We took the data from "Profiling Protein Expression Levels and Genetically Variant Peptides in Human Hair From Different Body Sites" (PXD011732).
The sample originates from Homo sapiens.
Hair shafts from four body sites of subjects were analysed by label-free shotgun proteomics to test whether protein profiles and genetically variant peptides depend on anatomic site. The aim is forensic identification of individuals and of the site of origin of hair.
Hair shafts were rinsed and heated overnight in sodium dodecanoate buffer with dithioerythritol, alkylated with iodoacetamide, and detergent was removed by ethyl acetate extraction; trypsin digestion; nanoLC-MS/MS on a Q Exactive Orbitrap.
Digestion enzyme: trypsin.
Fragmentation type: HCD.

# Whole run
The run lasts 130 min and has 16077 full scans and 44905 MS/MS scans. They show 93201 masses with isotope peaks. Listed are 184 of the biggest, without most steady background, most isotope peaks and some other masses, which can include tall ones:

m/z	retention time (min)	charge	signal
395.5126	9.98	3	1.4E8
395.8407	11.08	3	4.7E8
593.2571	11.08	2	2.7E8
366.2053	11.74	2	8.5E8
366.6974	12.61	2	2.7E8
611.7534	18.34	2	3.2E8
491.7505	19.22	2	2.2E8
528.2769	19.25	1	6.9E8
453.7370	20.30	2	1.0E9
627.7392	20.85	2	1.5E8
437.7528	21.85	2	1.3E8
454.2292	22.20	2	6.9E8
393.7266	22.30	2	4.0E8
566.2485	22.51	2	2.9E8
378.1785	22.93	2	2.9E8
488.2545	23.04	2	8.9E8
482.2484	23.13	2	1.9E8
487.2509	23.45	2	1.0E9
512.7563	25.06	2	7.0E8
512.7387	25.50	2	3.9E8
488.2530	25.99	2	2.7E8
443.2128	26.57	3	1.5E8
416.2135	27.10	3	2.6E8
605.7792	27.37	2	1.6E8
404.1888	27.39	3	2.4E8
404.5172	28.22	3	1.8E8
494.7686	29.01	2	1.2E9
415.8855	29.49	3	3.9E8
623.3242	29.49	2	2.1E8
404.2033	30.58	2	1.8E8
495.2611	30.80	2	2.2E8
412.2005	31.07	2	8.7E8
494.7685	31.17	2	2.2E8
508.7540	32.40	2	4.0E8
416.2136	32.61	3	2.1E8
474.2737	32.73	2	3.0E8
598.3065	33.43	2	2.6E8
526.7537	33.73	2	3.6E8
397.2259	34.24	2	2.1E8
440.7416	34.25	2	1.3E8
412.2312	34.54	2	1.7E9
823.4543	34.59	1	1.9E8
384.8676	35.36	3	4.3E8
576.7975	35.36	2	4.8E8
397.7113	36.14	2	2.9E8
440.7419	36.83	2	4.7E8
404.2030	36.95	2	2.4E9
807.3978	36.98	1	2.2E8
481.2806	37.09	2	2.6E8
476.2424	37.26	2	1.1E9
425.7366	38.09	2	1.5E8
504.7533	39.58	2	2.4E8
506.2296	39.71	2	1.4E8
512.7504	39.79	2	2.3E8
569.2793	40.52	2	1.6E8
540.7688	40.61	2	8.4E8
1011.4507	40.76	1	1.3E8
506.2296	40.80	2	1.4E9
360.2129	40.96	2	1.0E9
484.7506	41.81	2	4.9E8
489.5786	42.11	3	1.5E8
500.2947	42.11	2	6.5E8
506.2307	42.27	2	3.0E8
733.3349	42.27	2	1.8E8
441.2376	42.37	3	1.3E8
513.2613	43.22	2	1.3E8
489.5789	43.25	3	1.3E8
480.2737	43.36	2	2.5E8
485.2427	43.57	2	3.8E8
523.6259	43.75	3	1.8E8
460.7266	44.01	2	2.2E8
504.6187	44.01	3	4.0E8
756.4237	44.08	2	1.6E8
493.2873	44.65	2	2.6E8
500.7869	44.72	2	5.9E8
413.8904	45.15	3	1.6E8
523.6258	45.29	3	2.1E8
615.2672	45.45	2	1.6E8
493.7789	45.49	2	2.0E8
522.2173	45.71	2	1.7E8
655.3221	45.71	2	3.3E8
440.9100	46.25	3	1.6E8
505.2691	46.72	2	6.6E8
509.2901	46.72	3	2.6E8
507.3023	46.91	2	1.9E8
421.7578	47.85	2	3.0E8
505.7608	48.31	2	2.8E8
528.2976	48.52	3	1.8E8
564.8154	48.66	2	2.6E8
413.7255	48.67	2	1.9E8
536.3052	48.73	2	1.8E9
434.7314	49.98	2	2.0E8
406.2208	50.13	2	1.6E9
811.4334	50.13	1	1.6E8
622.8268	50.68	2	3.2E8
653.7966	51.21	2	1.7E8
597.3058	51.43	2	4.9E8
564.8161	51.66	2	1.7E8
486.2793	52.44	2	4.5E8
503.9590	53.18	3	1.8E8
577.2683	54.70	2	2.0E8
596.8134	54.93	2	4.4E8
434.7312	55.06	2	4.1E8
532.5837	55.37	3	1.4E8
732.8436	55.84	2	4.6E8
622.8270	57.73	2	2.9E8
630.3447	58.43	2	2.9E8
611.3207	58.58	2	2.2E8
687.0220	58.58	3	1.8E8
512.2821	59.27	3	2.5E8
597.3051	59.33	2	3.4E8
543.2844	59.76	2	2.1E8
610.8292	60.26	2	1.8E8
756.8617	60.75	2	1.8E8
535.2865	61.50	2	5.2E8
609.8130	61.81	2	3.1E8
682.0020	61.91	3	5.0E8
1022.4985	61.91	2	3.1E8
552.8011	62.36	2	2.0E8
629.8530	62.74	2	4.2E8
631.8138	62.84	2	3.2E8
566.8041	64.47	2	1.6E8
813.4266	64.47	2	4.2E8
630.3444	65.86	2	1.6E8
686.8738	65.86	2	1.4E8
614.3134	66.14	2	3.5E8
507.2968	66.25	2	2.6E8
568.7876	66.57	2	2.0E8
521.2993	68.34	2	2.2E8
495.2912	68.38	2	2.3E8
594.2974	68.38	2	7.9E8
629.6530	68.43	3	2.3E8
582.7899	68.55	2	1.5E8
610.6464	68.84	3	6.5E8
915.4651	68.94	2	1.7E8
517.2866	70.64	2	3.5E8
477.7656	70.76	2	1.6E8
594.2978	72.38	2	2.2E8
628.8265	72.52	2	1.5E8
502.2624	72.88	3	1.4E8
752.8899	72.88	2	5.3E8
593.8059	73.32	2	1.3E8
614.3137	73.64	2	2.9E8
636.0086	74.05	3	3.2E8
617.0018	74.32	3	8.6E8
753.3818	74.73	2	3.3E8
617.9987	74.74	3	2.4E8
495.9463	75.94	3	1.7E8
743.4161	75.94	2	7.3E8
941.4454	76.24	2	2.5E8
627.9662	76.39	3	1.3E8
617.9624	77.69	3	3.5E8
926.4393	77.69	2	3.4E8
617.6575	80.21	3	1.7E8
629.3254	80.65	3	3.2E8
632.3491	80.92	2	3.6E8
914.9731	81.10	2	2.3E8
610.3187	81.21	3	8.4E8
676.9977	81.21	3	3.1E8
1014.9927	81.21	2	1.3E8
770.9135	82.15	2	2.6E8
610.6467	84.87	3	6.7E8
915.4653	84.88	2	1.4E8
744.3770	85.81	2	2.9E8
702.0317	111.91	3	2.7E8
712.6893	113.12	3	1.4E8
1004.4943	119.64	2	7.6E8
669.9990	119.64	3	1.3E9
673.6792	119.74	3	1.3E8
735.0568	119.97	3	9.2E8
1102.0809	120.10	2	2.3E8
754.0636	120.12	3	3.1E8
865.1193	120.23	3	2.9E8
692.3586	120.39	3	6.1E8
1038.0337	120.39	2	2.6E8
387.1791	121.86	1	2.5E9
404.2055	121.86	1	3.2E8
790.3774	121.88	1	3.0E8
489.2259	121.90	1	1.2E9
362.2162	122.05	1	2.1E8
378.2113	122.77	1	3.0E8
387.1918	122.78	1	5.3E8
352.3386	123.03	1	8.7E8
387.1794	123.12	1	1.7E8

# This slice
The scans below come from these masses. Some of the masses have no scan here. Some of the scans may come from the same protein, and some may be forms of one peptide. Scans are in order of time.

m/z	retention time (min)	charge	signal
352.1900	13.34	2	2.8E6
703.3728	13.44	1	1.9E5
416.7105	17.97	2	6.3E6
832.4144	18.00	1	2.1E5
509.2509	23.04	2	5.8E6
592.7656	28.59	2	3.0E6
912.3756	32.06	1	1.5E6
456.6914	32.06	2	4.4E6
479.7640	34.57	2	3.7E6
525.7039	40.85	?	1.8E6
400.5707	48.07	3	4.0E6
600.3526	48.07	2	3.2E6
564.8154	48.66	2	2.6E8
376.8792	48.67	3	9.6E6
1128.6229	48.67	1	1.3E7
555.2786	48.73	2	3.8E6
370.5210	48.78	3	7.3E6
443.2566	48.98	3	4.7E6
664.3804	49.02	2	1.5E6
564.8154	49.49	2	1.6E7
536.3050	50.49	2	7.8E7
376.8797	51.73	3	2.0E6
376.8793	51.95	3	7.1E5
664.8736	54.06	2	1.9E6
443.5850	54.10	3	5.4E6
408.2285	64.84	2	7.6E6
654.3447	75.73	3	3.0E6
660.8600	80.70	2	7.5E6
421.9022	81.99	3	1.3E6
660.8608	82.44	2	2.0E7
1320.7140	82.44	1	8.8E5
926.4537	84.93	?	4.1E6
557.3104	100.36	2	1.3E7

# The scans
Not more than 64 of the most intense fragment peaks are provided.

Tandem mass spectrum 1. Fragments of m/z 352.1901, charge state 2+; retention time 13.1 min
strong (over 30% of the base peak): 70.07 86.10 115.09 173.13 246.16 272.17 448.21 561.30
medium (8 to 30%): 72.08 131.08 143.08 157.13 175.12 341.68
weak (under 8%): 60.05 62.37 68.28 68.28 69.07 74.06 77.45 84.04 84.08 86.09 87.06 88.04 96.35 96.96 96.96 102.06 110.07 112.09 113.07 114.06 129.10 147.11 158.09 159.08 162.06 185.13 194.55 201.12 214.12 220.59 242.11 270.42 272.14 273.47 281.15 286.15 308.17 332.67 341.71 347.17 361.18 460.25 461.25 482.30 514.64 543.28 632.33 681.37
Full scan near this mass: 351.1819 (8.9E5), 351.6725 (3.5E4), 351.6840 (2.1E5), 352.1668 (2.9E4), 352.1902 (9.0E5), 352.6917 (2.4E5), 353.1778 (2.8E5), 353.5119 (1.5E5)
Assignments:
- immonium S, 60.05
- immonium L/I, 86.10
- immonium D, 88.04
- immonium R-NH3, 112.09
- a2, 115.09
- b2, 143.08
- internal AL-CO, 157.13
- y1-NH3, 158.09
- internal LS-CO, 173.13
- y1, 175.12
- internal AL, 185.13
- internal LS, 201.12
- y2, 246.16
- y5-H2O²⁺, 272.14
- y5²⁺, 281.15
- y3, 361.18
- y4, 448.21
- y5-H2O, 543.28
- y5, 561.30
- y6, 632.33
Suggested sequence: AALSDAR [confident]

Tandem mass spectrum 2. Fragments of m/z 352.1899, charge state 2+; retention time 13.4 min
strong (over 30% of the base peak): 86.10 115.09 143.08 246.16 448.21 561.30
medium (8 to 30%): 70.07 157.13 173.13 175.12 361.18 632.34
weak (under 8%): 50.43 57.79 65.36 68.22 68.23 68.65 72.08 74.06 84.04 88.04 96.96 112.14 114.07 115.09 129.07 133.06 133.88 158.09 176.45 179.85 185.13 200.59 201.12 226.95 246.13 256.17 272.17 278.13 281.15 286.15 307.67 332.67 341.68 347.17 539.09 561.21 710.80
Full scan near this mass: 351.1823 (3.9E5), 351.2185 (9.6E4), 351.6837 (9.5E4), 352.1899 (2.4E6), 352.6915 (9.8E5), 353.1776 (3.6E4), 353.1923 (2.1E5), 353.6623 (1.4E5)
The same precursor as scan 1 and at about the same time. Shared peaks include that scan's b2, y1, y2, y3, y4, y5, y5²⁺ and y6.
Assignments:
- immonium L/I, 86.10
- immonium D, 88.04
- a2, 115.09
- b2, 143.08
- internal AL-CO, 157.13
- y1-NH3, 158.09
- internal LS-CO, 173.13
- y1, 175.12
- internal AL, 185.13
- internal LS, 201.12
- y2, 246.16
- b3, 256.17
- y5²⁺, 281.15
- y6-H2O²⁺, 307.67
- y3, 361.18
- y4, 448.21
- y5, 561.30
- y6, 632.34
Suggested sequence: AALSDAR [confident]

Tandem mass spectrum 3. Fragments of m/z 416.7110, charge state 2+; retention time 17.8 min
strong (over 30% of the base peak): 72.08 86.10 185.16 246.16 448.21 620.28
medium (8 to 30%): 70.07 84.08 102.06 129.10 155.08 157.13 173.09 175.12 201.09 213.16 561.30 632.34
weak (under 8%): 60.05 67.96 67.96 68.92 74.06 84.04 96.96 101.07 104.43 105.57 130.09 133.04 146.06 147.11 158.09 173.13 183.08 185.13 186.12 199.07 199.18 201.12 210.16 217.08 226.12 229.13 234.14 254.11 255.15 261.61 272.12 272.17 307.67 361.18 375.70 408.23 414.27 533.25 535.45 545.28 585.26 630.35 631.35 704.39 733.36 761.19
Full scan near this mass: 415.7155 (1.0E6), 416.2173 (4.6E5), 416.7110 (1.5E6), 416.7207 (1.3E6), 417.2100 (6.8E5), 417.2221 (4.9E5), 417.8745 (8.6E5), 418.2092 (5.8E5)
Compared with scan 1, the neutral mass is about 129.04 Da heavier. Shared peaks include scan 1's y1, y2, y3, y4, y5 and y6. Moved by the same mass: that scan's b2 to 272.12 (b3 here).
Assignments:
- immonium S, 60.05
- immonium E-H2O, 84.04
- immonium L/I, 86.10
- a1, 102.06
- internal AL-CO, 157.13
- y1-NH3, 158.09
- a2, 173.09
- internal LS-CO, 173.13
- y1, 175.12
- b2-H2O, 183.08
- internal AL, 185.13
- b2, 201.09
- internal LS, 201.12
- y2-NH3, 229.13
- y2, 246.16
- b3-H2O, 254.11
- b3, 272.12
- y6-H2O²⁺, 307.67
- y3, 361.18
- y4, 448.21
- y5, 561.30
- y6, 632.34
Suggested sequence: EAALSDAR [confident]

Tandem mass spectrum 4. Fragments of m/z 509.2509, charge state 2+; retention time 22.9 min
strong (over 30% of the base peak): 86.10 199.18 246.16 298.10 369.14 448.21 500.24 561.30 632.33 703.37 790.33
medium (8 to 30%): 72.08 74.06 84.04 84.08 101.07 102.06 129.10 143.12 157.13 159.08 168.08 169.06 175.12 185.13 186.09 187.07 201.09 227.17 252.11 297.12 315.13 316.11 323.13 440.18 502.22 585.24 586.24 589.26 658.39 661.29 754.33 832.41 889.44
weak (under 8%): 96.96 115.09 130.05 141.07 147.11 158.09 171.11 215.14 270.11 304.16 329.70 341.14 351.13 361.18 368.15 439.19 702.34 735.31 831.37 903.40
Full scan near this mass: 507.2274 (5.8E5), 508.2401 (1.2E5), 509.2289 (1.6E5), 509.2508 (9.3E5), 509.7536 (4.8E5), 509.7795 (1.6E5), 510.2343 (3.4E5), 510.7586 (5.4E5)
Relative to scan 3, this peptide measures about 185.08 Da heavier. Shared peaks include scan 3's y1, y2, y3, y4, y5 and y6.
Assignments:
- immonium E-H2O, 84.04
- immonium L/I, 86.10
- a1, 101.07
- immonium E, 102.06
- internal AL-CO, 157.13
- a2, 158.09
- internal GE-CO, 159.08
- b2-H2O, 168.08
- b2-NH3, 169.06
- y1, 175.12
- internal AL, 185.13
- b2, 186.09
- internal GE, 187.07
- internal EA, 201.09
- y2, 246.16
- b3-H2O, 297.12
- b3-NH3, 298.10
- b3, 315.13
- y3, 361.18
- b4-H2O, 368.15
- b4-NH3, 369.14
- b5-H2O, 439.19
- b5-NH3, 440.18
- y4, 448.21
- precursor-H2O²⁺, 500.24
- y5, 561.30
- y6, 632.33
- y7, 703.37
- b8-H2O, 754.33
- y8, 832.41
- y9, 889.44
Suggested sequence: QGEAALSDAR [confident]

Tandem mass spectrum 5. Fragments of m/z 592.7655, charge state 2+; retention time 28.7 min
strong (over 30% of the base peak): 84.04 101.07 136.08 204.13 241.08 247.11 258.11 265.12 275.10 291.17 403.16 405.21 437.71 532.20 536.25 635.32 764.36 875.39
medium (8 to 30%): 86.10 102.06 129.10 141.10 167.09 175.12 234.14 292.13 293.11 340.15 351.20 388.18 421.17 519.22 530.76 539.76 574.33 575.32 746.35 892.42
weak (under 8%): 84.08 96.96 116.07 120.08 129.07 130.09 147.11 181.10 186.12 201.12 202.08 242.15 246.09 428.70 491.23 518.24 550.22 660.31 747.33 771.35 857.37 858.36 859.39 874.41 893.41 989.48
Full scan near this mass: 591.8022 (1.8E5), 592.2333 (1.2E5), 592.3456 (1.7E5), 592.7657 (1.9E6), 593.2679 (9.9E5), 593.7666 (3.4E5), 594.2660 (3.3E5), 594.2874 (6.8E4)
Assignments:
- immonium E-H2O, 84.04
- immonium Q, 101.07
- a1, 102.06
- immonium Y, 136.08
- y1-H2O, 186.12
- y1, 204.13
- internal MN, 246.09
- internal QE, 258.11
- a2, 265.12
- b2-H2O, 275.10
- y2, 291.17
- internal YQ, 292.13
- b2, 293.11
- y3-NH3, 388.18
- b3-H2O, 403.16
- y3, 405.21
- b3, 421.17
- y7-H2O²⁺, 437.71
- y4-H2O, 518.24
- y4-NH3, 519.22
- b4-H2O, 532.20
- y4, 536.25
- b4, 550.22
- y5, 635.32
- y6-H2O, 746.35
- y6-NH3, 747.33
- y6, 764.36
- y7-H2O, 874.41
- y7-NH3, 875.39
- y7, 892.42
Suggested sequence: EYQEVMNSK(cam) [tentative]

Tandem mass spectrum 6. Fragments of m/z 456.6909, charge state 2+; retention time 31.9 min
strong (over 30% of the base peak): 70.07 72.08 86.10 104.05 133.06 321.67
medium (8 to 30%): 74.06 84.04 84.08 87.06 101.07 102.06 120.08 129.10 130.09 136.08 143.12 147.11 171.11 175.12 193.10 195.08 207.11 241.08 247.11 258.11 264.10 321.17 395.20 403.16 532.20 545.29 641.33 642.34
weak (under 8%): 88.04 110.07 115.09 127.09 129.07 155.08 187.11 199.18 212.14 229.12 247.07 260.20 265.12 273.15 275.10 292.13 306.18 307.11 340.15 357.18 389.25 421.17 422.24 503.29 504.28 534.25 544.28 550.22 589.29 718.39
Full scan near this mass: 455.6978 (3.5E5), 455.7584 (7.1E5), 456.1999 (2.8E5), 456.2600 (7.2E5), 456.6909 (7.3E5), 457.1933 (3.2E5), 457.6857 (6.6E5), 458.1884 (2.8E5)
Assignments:
- immonium V, 72.08
- immonium E-H2O, 84.04
- immonium N, 87.06
- immonium Q, 101.07
- a1, 102.06
- immonium M, 104.05
- y1, 133.06
- immonium Y, 136.08
- y2-NH3, 247.07
- y2, 264.10
- a2, 265.12
- b2-H2O, 275.10
- internal QEV, 357.18
- b3-H2O, 403.16
- b3, 421.17
- b4-H2O, 532.20
- b4, 550.22
Suggested sequence: EYQEVMN [fairly confident]

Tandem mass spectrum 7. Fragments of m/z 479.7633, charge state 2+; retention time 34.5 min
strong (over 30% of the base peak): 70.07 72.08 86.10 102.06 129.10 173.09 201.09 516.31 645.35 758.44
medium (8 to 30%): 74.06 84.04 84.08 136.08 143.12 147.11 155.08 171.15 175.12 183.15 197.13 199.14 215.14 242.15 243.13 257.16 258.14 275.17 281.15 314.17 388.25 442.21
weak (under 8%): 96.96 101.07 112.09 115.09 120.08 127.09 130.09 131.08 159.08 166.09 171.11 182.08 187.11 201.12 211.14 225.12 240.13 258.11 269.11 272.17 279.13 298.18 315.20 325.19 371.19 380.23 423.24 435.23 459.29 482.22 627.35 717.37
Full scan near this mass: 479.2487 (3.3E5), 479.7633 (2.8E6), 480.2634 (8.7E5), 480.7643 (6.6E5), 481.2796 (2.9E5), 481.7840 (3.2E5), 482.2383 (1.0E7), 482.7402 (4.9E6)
Assignments:
- immonium E-H2O, 84.04
- immonium K-NH3, 84.08
- immonium L/I, 86.10
- immonium Q, 101.07
- immonium E, 102.06
- y1-H2O, 129.10
- y1-NH3, 130.09
- y1, 147.11
- a2, 173.09
- b2, 201.09
- internal EL-CO, 215.14
- internal EL-H2O, 225.12
- internal LQ, 242.15
- internal EL, 243.13
- y2-H2O, 257.16
- internal EGA, 258.11
- y2-NH3, 258.14
- y2, 275.17
- b3, 314.17
- internal LEGA, 371.19
- y3, 388.25
- y4, 459.29
- b5-H2O, 482.22
- y5, 516.31
- y6-H2O, 627.35
- y6, 645.35
- y7, 758.44
Suggested sequence: AELEGALQK [confident]

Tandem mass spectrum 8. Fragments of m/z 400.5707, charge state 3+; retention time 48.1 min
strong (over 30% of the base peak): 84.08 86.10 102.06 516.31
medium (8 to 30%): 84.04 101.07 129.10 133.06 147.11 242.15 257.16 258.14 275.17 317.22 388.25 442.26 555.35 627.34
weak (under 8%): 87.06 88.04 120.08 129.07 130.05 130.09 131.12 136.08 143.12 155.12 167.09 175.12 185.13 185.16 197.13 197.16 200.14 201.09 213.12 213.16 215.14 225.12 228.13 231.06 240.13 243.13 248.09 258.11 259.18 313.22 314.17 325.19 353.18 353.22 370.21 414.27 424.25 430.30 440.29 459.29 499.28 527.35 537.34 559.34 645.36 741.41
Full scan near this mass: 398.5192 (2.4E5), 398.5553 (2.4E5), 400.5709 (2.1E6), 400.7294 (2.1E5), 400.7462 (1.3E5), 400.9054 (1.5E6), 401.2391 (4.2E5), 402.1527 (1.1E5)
Compared with scan 7, the neutral mass is about 241.18 Da heavier. The peaks in common include scan 7's y1, y2, y3, y4, y5 and y6. Moved by the same mass: scan 7's b2 to 442.26 (b4 here), b3 to 555.35 (b5 here).
Assignments:
- immonium E-H2O, 84.04
- immonium K-NH3, 84.08
- immonium L/I, 86.10
- immonium Q, 101.07
- immonium E, 102.06
- internal GA, 129.07
- y1-H2O, 129.10
- y1-NH3, 130.09
- y1, 147.11
- internal LA, 185.13
- internal AE, 201.09
- b4-NH3²⁺, 213.12
- internal EL-CO, 215.14
- internal EL-H2O, 225.12
- internal LQ, 242.15
- internal EL, 243.13
- y2-H2O, 257.16
- internal EGA, 258.11
- y2-NH3, 258.14
- y2, 275.17
- b3, 313.22
- internal LAE, 314.17
- internal GALQ, 370.21
- y3, 388.25
- a4, 414.27
- b4-H2O, 424.25
- b4, 442.26
- y4, 459.29
- y5-NH3, 499.28
- y5, 516.31
- a5, 527.35
- b5-H2O, 537.34
- b5, 555.35
- y6-H2O, 627.34
- y6, 645.36
- b7, 741.41
Suggested sequence: KLAELEGALQK [confident]

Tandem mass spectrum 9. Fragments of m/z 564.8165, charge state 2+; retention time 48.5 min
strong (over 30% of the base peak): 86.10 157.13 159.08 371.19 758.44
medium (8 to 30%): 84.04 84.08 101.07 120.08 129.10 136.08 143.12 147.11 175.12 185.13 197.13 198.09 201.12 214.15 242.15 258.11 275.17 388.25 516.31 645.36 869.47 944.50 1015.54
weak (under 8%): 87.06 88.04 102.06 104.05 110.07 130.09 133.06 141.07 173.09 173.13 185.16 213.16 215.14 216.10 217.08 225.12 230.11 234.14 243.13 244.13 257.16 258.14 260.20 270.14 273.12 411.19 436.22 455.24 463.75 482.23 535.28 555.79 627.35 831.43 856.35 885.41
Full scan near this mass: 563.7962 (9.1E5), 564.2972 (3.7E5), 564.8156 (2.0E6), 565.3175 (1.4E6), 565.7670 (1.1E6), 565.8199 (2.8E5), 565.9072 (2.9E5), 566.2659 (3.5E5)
Compared with scan 8, the neutral mass is about 71.07 Da lighter. The peaks in common include that scan's y1, y2, y3, y5 and y6. Shifted by that mass: scan 8's b4 to 371.19 (b3 here).
Assignments:
- immonium E-H2O, 84.04
- immonium K-NH3, 84.08
- immonium L/I, 86.10
- immonium Q, 101.07
- immonium E, 102.06
- y1-H2O, 129.10
- y1-NH3, 130.09
- y1, 147.11
- a2, 157.13
- b2, 185.13
- internal LQ-CO, 214.15
- internal LE-CO, 215.14
- internal LE-H2O, 225.12
- internal AE(cam)-CO, 230.11
- internal LQ, 242.15
- internal LE, 243.13
- y2-H2O, 257.16
- internal AE(cam), 258.11
- y2-NH3, 258.14
- y2, 275.17
- b3, 371.19
- y3, 388.25
- y8-H2O²⁺, 463.75
- y5, 516.31
- y6-H2O, 627.35
- y6, 645.36
- y7, 758.44
- y8, 944.50
- y9, 1015.54
Suggested sequence: LAE(cam)LEGALQK [fairly confident]

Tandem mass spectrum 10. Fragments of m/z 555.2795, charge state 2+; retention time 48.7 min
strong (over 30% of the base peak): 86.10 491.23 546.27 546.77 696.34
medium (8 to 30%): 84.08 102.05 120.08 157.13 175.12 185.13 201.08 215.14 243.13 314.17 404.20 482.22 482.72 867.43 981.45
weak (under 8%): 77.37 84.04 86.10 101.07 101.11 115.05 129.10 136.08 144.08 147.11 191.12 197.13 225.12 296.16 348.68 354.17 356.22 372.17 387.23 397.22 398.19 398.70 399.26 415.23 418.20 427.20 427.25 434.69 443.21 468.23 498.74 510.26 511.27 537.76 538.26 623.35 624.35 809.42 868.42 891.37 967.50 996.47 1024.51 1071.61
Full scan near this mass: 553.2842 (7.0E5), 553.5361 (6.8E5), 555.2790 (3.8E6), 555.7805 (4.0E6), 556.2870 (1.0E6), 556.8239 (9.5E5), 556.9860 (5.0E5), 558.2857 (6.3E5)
Assignments: none made
Suggested sequence: unidentified

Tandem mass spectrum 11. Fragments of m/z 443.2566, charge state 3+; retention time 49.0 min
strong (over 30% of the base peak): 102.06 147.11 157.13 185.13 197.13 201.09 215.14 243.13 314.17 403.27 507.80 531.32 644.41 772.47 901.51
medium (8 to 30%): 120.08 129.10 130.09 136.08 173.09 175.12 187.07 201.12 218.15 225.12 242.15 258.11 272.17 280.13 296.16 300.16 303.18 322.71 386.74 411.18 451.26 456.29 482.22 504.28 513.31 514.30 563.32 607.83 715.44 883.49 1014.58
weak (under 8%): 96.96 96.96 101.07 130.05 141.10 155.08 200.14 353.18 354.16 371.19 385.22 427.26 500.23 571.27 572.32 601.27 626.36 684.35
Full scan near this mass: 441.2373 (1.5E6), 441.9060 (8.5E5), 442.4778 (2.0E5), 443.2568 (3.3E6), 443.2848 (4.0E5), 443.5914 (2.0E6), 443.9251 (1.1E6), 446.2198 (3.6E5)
Compared with scan 9, this peptide measures about 199.13 Da heavier. The peaks in common include that scan's b2 and y1. Moved by the same mass: that scan's y5 to 715.44 (y6 here).
Assignments:
- immonium Q, 101.07
- immonium E, 102.06
- y1-H2O, 129.10
- y1-NH3, 130.09
- y1, 147.11
- a2, 157.13
- internal AE-CO, 173.09
- b2, 185.13
- internal EG, 187.07
- y2-H2O, 200.14
- internal AE, 201.09
- y2-NH3, 201.12
- internal EL-CO, 215.14
- y2, 218.15
- internal EL-H2O, 225.12
- internal LQ, 242.15
- internal EL, 243.13
- internal EGA, 258.11
- b3-H2O, 296.16
- internal LEG, 300.16
- b3, 314.17
- y5²⁺, 322.71
- internal LEGA, 371.19
- internal QK(cam)A, 385.22
- y7²⁺, 386.74
- y3, 403.27
- b4, 427.26
- y8²⁺, 451.26
- y9²⁺, 507.80
- y4-H2O, 513.31
- y4-NH3, 514.30
- y4, 531.32
- y10-H2O²⁺, 563.32
- y10²⁺, 572.32
- y11²⁺, 607.83
- y5, 644.41
- b7, 684.35
- y6, 715.44
- y7, 772.47
- y8-H2O, 883.49
- y8, 901.51
- y9, 1014.58
Suggested sequence: LAELEGALQK(cam)AK [fairly confident]

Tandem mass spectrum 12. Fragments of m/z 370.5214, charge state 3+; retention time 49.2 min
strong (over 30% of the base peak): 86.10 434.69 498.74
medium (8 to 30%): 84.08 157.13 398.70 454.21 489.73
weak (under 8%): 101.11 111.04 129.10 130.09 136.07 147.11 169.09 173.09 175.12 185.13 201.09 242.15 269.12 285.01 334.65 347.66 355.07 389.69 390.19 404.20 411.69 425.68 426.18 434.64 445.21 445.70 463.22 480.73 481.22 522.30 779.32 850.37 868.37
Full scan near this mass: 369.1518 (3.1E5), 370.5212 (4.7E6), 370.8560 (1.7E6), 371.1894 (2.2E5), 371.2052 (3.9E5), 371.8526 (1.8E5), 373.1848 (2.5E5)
Assignments: none made
Suggested sequence: unassigned

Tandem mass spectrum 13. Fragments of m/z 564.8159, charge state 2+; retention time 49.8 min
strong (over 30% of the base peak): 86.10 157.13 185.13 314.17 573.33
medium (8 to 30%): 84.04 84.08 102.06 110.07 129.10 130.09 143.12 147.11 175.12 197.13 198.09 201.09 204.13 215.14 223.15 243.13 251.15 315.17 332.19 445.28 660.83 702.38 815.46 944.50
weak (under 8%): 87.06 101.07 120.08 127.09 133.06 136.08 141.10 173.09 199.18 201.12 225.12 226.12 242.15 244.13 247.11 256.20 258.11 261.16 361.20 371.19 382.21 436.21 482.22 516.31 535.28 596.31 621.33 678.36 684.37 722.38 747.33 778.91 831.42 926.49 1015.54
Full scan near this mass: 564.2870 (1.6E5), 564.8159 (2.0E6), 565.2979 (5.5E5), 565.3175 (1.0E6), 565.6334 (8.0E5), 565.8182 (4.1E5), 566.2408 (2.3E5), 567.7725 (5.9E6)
Assignments: none made
Suggested sequence: no confident match

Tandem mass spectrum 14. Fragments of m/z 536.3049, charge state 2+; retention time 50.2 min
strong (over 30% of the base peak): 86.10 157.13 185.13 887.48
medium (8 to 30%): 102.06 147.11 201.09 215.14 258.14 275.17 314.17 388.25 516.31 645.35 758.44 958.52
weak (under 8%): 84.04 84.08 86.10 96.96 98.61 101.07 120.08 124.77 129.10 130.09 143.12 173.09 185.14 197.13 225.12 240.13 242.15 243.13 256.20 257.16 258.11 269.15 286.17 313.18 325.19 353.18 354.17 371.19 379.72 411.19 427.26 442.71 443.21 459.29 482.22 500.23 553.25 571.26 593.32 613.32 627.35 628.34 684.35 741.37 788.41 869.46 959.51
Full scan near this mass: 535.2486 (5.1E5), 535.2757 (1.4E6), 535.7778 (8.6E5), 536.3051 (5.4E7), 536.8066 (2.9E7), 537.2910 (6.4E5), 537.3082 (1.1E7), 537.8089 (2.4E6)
Against scan 9, the neutral mass is about 57.02 Da lighter. The peaks in common include scan 9's b2, y1, y2, y3, y5, y6 and y7. Shifted by that mass: scan 9's b3 to 314.17, y8 to 887.48, y9 to 958.52.
Assignments:
- immonium E-H2O, 84.04
- immonium K-NH3, 84.08
- immonium L/I, 86.10
- immonium Q, 101.07
- immonium E, 102.06
- y1-H2O, 129.10
- y1-NH3, 130.09
- y1, 147.11
- a2, 157.13
- internal AE-CO, 173.09
- b2, 185.13
- internal AE, 201.09
- internal EL-CO, 215.14
- internal EL-H2O, 225.12
- internal LQ, 242.15
- internal EL, 243.13
- y2-H2O, 257.16
- internal EGA, 258.11
- y2-NH3, 258.14
- y2, 275.17
- a3, 286.17
- internal ALQ, 313.18
- b3, 314.17
- internal LEGA, 371.19
- y7²⁺, 379.72
- y3, 388.25
- b4, 427.26
- internal AELE, 443.21
- y4, 459.29
- y5, 516.31
- b6, 613.32
- y6-H2O, 627.35
- y6, 645.35
- b7, 684.35
- y7, 758.44
- y8, 887.48
- y9, 958.52
Suggested sequence: LAELEGALQK [confident]

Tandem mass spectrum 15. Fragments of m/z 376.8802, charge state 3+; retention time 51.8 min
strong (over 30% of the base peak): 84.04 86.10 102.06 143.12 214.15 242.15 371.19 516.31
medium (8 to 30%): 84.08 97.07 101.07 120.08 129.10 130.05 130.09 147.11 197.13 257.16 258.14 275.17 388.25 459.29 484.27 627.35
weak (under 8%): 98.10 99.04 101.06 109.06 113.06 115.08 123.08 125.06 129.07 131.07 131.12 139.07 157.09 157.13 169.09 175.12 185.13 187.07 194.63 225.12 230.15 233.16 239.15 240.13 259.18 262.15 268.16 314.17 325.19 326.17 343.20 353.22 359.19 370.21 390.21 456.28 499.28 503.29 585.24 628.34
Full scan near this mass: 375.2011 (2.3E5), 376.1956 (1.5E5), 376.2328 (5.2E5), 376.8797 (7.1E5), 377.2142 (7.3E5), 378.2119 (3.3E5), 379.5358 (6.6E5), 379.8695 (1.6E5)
The same neutral mass as scan 9, at another charge, but 3 min later. A modification may sit on another residue here, which would move the fragments between the two sites. Shared peaks include that scan's b3, y1, y2, y3 and y5.
Assignments:
- immonium E-H2O, 84.04
- immonium K-NH3, 84.08
- immonium L/I, 86.10
- immonium Q, 101.07
- immonium E, 102.06
- internal GA, 129.07
- y1-H2O, 129.10
- y1-NH3, 130.09
- a1, 143.12
- y1, 147.11
- internal AL-CO, 157.13
- internal AL, 185.13
- internal EG, 187.07
- y3²⁺, 194.63
- a2, 214.15
- y4²⁺, 230.15
- b2, 242.15
- y2-H2O, 257.16
- y2-NH3, 258.14
- y2, 275.17
- internal AEL, 314.17
- a3, 343.20
- internal GALQ, 370.21
- b3, 371.19
- y3, 388.25
- a4, 456.28
- y4, 459.29
- b4, 484.27
- y5, 516.31
- y6-H2O, 627.35
Suggested sequence: (cam)-LAELEGALQK [leaning]

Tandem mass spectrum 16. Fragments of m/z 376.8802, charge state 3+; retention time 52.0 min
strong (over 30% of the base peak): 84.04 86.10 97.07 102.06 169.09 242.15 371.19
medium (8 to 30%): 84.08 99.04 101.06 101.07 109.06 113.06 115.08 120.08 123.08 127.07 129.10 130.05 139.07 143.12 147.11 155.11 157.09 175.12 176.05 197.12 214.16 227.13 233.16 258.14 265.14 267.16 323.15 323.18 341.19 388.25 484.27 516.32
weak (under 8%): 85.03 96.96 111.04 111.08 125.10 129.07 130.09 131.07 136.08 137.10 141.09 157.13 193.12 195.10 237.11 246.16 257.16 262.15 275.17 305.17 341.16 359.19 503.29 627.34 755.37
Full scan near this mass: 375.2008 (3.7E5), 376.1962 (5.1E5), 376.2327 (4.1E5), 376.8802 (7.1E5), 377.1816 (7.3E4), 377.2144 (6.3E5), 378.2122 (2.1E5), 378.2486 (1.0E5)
Same neutral mass as scan 9, in a different charge state, but 4 min later. A modification may sit on another residue here, which would move the fragments between the two sites. Recurring here: scan 9's b3, y1, y2, y3 and y5.
Assignments:
- immonium E-H2O, 84.04
- immonium K-NH3, 84.08
- immonium L/I, 86.10
- immonium Q, 101.07
- immonium E, 102.06
- y1-H2O, 129.10
- y1-NH3, 130.09
- a1, 143.12
- y1, 147.11
- a2, 214.16
- b2, 242.15
- y2-H2O, 257.16
- y2-NH3, 258.14
- y2, 275.17
- y6²⁺, 323.18
- b3, 371.19
- y3, 388.25
- b4, 484.27
- y5, 516.32
- y6-H2O, 627.34
Suggested sequence: (cam)-LAELEGALQK [leaning]

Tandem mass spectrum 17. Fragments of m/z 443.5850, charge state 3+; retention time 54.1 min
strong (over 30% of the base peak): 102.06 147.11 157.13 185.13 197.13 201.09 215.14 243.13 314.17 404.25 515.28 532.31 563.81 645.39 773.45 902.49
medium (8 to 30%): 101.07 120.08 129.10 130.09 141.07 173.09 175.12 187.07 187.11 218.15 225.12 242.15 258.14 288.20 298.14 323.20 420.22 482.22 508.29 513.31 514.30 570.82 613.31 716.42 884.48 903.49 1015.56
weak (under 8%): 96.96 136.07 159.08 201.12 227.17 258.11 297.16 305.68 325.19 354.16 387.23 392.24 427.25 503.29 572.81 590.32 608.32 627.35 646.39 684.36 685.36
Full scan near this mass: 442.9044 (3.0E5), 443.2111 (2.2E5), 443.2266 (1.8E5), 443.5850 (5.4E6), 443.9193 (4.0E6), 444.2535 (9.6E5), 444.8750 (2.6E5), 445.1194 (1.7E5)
Against scan 11, this peptide measures about 0.99 Da heavier. The peaks in common include scan 11's b2, b3, b4, b7, y1 and y2. Shifted by that mass, divided by the ion's charge: that scan's y3 to 404.25, y4 to 532.31, y5 to 645.39, y5²⁺ to 323.20, y6 to 716.42.
Assignments:
- immonium Q, 101.07
- immonium E, 102.06
- y1-H2O, 129.10
- y1-NH3, 130.09
- y1, 147.11
- a2, 157.13
- internal EG-CO, 159.08
- internal AE-CO, 173.09
- b2, 185.13
- internal EG, 187.07
- internal AE, 201.09
- y2-NH3, 201.12
- internal EL-CO, 215.14
- y2, 218.15
- internal EL-H2O, 225.12
- internal LQ, 242.15
- internal EL, 243.13
- internal EGA, 258.11
- y4-NH3²⁺, 258.14
- b3, 314.17
- y5²⁺, 323.20
- y7²⁺, 387.23
- y3, 404.25
- b4, 427.25
- y9²⁺, 508.29
- y4-H2O, 514.30
- y4-NH3, 515.28
- y4, 532.31
- y10-H2O²⁺, 563.81
- y10²⁺, 572.81
- y11²⁺, 608.32
- b6, 613.31
- y5, 645.39
- b7, 684.36
- y6, 716.42
- y7, 773.45
- y8-H2O, 884.48
- y8, 902.49
- y9, 1015.56
Suggested sequence: LAELEGALQK(cm)AK [leaning]

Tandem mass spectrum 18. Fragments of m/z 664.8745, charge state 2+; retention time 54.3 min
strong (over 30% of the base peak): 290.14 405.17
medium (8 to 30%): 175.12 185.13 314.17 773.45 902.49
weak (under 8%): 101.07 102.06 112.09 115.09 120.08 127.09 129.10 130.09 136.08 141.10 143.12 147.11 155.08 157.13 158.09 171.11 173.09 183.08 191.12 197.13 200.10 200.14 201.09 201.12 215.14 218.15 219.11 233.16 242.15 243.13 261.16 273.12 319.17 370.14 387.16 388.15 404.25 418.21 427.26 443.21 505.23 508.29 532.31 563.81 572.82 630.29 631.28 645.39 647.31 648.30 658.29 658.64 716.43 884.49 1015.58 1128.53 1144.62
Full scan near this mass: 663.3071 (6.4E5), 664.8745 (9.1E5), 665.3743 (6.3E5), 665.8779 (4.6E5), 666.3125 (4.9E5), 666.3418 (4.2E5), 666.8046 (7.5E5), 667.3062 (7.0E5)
Against scan 11, the neutral mass is about 0.99 Da heavier. The peaks in common include scan 11's b2, b3, b4, y1 and y2. Moved by the same mass: that scan's y3 to 404.25, y4 to 532.31, y5 to 645.39, y6 to 716.43, y7 to 773.45.
Assignments:
- immonium Q, 101.07
- immonium E, 102.06
- y1-H2O, 129.10
- y1-NH3, 130.09
- y1, 147.11
- a2, 157.13
- b2, 185.13
- y2-H2O, 200.14
- y2-NH3, 201.12
- y2, 218.15
- internal GAL, 242.15
- b3, 314.17
- y3, 404.25
- b4, 427.26
- y9²⁺, 508.29
- y4, 532.31
- y10-H2O²⁺, 563.81
- y10²⁺, 572.82
- y5, 645.39
- y6, 716.43
- y7, 773.45
- y8-H2O, 884.49
- y8, 902.49
- y9, 1015.58
- y10, 1144.62
Suggested sequence: LAELEGALQK(cm)AK [leaning]

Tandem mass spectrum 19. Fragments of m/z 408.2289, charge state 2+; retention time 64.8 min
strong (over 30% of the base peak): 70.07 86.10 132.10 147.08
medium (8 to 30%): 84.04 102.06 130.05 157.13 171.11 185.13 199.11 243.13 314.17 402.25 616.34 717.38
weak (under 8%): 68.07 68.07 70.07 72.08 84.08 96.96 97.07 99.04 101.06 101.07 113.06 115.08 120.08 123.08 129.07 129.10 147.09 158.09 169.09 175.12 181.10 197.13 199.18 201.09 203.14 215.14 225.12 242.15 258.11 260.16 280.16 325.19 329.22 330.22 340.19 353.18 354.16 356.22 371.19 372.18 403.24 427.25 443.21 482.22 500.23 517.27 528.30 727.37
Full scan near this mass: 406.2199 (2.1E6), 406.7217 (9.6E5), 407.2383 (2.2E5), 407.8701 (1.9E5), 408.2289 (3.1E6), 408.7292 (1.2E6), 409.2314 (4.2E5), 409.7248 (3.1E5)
Against scan 14, this peptide measures about 256.15 Da lighter. Recurring here: that scan's b2, b3 and b4. Moved by the same mass: that scan's y3 to 132.10 (y1 here), y4 to 203.14 (y2 here), y5 to 260.16 (y3 here).
Assignments:
- immonium E-H2O, 84.04
- immonium L/I, 86.10
- immonium E, 102.06
- y1, 132.10
- a2, 157.13
- b2, 185.13
- y2, 203.14
- y3-H2O, 242.15
- internal EGA, 258.11
- y3, 260.16
- b3, 314.17
- internal ELE-H2O, 354.16
- y4-H2O, 371.19
- internal ELE, 372.18
- b4, 427.25
- internal AELE, 443.21
Suggested sequence: LAELEGAL [confident]

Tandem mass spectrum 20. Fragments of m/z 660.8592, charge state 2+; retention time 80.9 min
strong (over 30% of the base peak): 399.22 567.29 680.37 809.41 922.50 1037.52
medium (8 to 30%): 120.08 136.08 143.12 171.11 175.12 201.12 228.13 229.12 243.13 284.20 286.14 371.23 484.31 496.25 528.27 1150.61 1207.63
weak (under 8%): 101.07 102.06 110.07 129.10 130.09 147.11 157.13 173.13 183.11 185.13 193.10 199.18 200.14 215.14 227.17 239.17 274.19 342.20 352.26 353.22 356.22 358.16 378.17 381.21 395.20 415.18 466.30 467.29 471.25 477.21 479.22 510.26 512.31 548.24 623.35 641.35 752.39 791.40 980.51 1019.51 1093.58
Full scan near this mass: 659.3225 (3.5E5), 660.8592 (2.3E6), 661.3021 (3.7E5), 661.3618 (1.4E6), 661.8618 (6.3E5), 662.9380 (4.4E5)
Assignments: none made
Suggested sequence: no peptide assigned

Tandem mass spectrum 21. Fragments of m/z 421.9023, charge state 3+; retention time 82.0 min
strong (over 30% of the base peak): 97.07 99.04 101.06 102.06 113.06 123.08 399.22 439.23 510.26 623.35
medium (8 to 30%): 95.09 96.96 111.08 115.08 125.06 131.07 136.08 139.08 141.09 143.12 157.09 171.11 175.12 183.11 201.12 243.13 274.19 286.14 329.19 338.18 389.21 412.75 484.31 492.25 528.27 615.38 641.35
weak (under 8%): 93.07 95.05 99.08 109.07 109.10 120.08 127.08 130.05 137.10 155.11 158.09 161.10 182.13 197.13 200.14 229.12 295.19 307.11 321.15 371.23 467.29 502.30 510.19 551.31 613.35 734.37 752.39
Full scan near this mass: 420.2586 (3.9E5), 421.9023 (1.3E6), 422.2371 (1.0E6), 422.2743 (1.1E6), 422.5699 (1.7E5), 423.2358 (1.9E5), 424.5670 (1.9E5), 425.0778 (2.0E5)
Assignments:
- immonium E, 102.06
- immonium Y, 136.08
- a2, 143.12
- y1-NH3, 158.09
- b2, 171.11
- y1, 175.12
- internal GLD, 286.14
- y2-NH3, 321.15
- y2, 338.18
- a4, 371.23
- b4, 399.22
- y3, 439.23
- y4-H2O, 492.25
- y4, 510.26
- y5, 623.35
- b6, 641.35
- y6-H2O, 734.37
- y6, 752.39
Suggested sequence: LGLDIEIATYR [confident]

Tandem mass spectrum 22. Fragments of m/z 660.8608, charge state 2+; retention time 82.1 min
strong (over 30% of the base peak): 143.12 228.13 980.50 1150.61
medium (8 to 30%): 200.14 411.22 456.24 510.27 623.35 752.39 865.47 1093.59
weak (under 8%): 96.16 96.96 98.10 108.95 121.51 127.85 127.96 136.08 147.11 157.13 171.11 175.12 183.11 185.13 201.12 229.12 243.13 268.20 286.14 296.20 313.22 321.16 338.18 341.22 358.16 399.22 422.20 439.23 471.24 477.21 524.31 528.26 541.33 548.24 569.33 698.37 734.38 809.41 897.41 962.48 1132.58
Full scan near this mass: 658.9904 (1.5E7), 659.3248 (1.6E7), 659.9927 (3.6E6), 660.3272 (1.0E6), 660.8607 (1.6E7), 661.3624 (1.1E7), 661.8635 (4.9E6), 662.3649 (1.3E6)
Relative to scan 21, this peptide measures about 57.02 Da heavier. Shared peaks include that scan's y1, y2, y3, y4, y5 and y6. Shifted by that mass: scan 21's b2 to 228.13, b4 to 456.24, b6 to 698.37.
Assignments:
- immonium Y, 136.08
- a1, 143.12
- internal IA-CO, 157.13
- b1, 171.11
- y1, 175.12
- internal IA, 185.13
- a2, 200.14
- internal LD-CO, 201.12
- b2, 228.13
- internal LD, 229.12
- internal IE, 243.13
- internal GLD, 286.14
- a3, 313.22
- y2-NH3, 321.16
- y2, 338.18
- b3, 341.22
- internal DIE, 358.16
- internal GLDI, 399.22
- y3-NH3, 422.20
- y3, 439.23
- b4, 456.24
- internal LDIE, 471.24
- y4, 510.27
- a5, 541.33
- b5, 569.33
- y5, 623.35
- b6, 698.37
- y6-H2O, 734.38
- y6, 752.39
- y7, 865.47
- y8, 980.50
- y9, 1093.59
- y10, 1150.61
Suggested sequence: (cam)-LGLDIEIATYR [fairly confident]

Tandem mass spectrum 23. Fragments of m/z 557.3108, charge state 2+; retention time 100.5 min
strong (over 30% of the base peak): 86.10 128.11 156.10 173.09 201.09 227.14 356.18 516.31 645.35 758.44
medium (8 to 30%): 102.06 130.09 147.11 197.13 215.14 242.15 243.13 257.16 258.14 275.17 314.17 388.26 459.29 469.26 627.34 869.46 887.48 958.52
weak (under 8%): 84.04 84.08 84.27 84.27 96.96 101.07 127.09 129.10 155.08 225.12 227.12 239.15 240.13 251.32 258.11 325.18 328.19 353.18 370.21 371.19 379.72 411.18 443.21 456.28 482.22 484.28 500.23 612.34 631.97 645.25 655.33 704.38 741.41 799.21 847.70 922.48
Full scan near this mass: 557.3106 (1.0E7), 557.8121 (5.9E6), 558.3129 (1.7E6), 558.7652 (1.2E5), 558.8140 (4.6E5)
Relative to scan 9, the neutral mass is about 15.01 Da lighter. Shared peaks include scan 9's y1, y2, y3, y5, y6 and y7. Moved by the same mass: scan 9's b3 to 356.18.
Assignments:
- immonium E-H2O, 84.04
- immonium K-NH3, 84.08
- immonium L/I, 86.10
- immonium Q, 101.07
- immonium E, 102.06
- a1, 128.11
- y1-H2O, 129.10
- y1-NH3, 130.09
- y1, 147.11
- b1, 156.10
- internal AE-CO, 173.09
- internal AE, 201.09
- internal EL-CO, 215.14
- internal EL-H2O, 225.12
- b2, 227.14
- internal LQ, 242.15
- internal EL, 243.13
- y2-H2O, 257.16
- internal EGA, 258.11
- y2-NH3, 258.14
- y2, 275.17
- internal AEL, 314.17
- a3, 328.19
- b3, 356.18
- internal GALQ, 370.21
- internal LEGA, 371.19
- y7²⁺, 379.72
- y3, 388.26
- internal AELE, 443.21
- y4, 459.29
- b4, 469.26
- y5, 516.31
- y6-H2O, 627.34
- y6, 645.35
- b6, 655.33
- y7-NH3, 741.41
- y7, 758.44
- y8-H2O, 869.46
- y8, 887.48
- y9, 958.52
Suggested sequence: (ac)-LAELEGALQK [fairly confident]

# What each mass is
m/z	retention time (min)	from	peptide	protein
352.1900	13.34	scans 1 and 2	AALSDAR	KRT86 (or a close relative)
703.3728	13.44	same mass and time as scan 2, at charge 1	AALSDAR	KRT86 (or a close relative)
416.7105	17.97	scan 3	EAALSDAR	KRT86 (or a close relative)
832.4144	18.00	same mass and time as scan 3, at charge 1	EAALSDAR	KRT86 (or a close relative)
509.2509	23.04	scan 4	QGEAALSDAR	KRT86 (or a close relative)
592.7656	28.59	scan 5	EYQEVMNSK(cam) (only a guess)	KRT86 (or a close relative), if the peptide is right
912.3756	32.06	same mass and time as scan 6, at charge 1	EYQEVMN	KRT86 (or a close relative)
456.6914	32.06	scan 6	EYQEVMN	KRT86 (or a close relative)
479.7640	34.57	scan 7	AELEGALQK	KRT86 (or a close relative)
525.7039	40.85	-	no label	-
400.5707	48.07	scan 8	KLAELEGALQK	KRT86 (or a close relative)
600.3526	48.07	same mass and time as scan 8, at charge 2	KLAELEGALQK	KRT86 (or a close relative)
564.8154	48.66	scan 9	LAE(cam)LEGALQK	KRT86 (or a close relative)
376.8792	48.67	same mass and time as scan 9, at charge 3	LAE(cam)LEGALQK	KRT86 (or a close relative)
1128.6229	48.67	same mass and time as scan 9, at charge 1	LAE(cam)LEGALQK	KRT86 (or a close relative)
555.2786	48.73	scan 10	no label	-
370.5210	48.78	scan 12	no label	-
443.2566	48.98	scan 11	LAELEGALQK(cam)AK	KRT86 (or a close relative)
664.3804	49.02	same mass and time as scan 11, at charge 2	LAELEGALQK(cam)AK	KRT86 (or a close relative)
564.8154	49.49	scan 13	no label	-
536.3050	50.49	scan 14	LAELEGALQK	KRT86 (or a close relative)
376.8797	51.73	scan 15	(cam)-LAELEGALQK (uncertain)	KRT86 (or a close relative), if the peptide is right
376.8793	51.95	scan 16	(cam)-LAELEGALQK (uncertain)	KRT86 (or a close relative), if the peptide is right
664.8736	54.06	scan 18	LAELEGALQK(cm)AK (uncertain)	KRT86 (or a close relative), if the peptide is right
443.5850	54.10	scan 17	LAELEGALQK(cm)AK (uncertain)	KRT86 (or a close relative), if the peptide is right
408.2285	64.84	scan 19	LAELEGAL	KRT86 (or a close relative)
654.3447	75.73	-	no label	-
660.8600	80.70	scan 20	no label	-
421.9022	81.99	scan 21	LGLDIEIATYR	KRT86 (or a close relative)
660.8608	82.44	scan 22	(cam)-LGLDIEIATYR	KRT86 (or a close relative)
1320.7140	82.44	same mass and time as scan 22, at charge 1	(cam)-LGLDIEIATYR	KRT86 (or a close relative)
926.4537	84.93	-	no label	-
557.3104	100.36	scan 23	(ac)-LAELEGALQK	KRT86 (or a close relative)

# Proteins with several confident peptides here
- Scans 1, 2, 3, 4, 6, 7, 8, 9, 11, 14, 19, 21, 22 and 23: 10 peptides of Keratin, type II cuticular Hb6 (KRT86, O43790). These scans cover residues 356-365, 367-379, 388-394 and 397-407 of its 486 residues. Each could also come from a close relative. Scans 5, 15, 16, 17 and 18 may belong here too.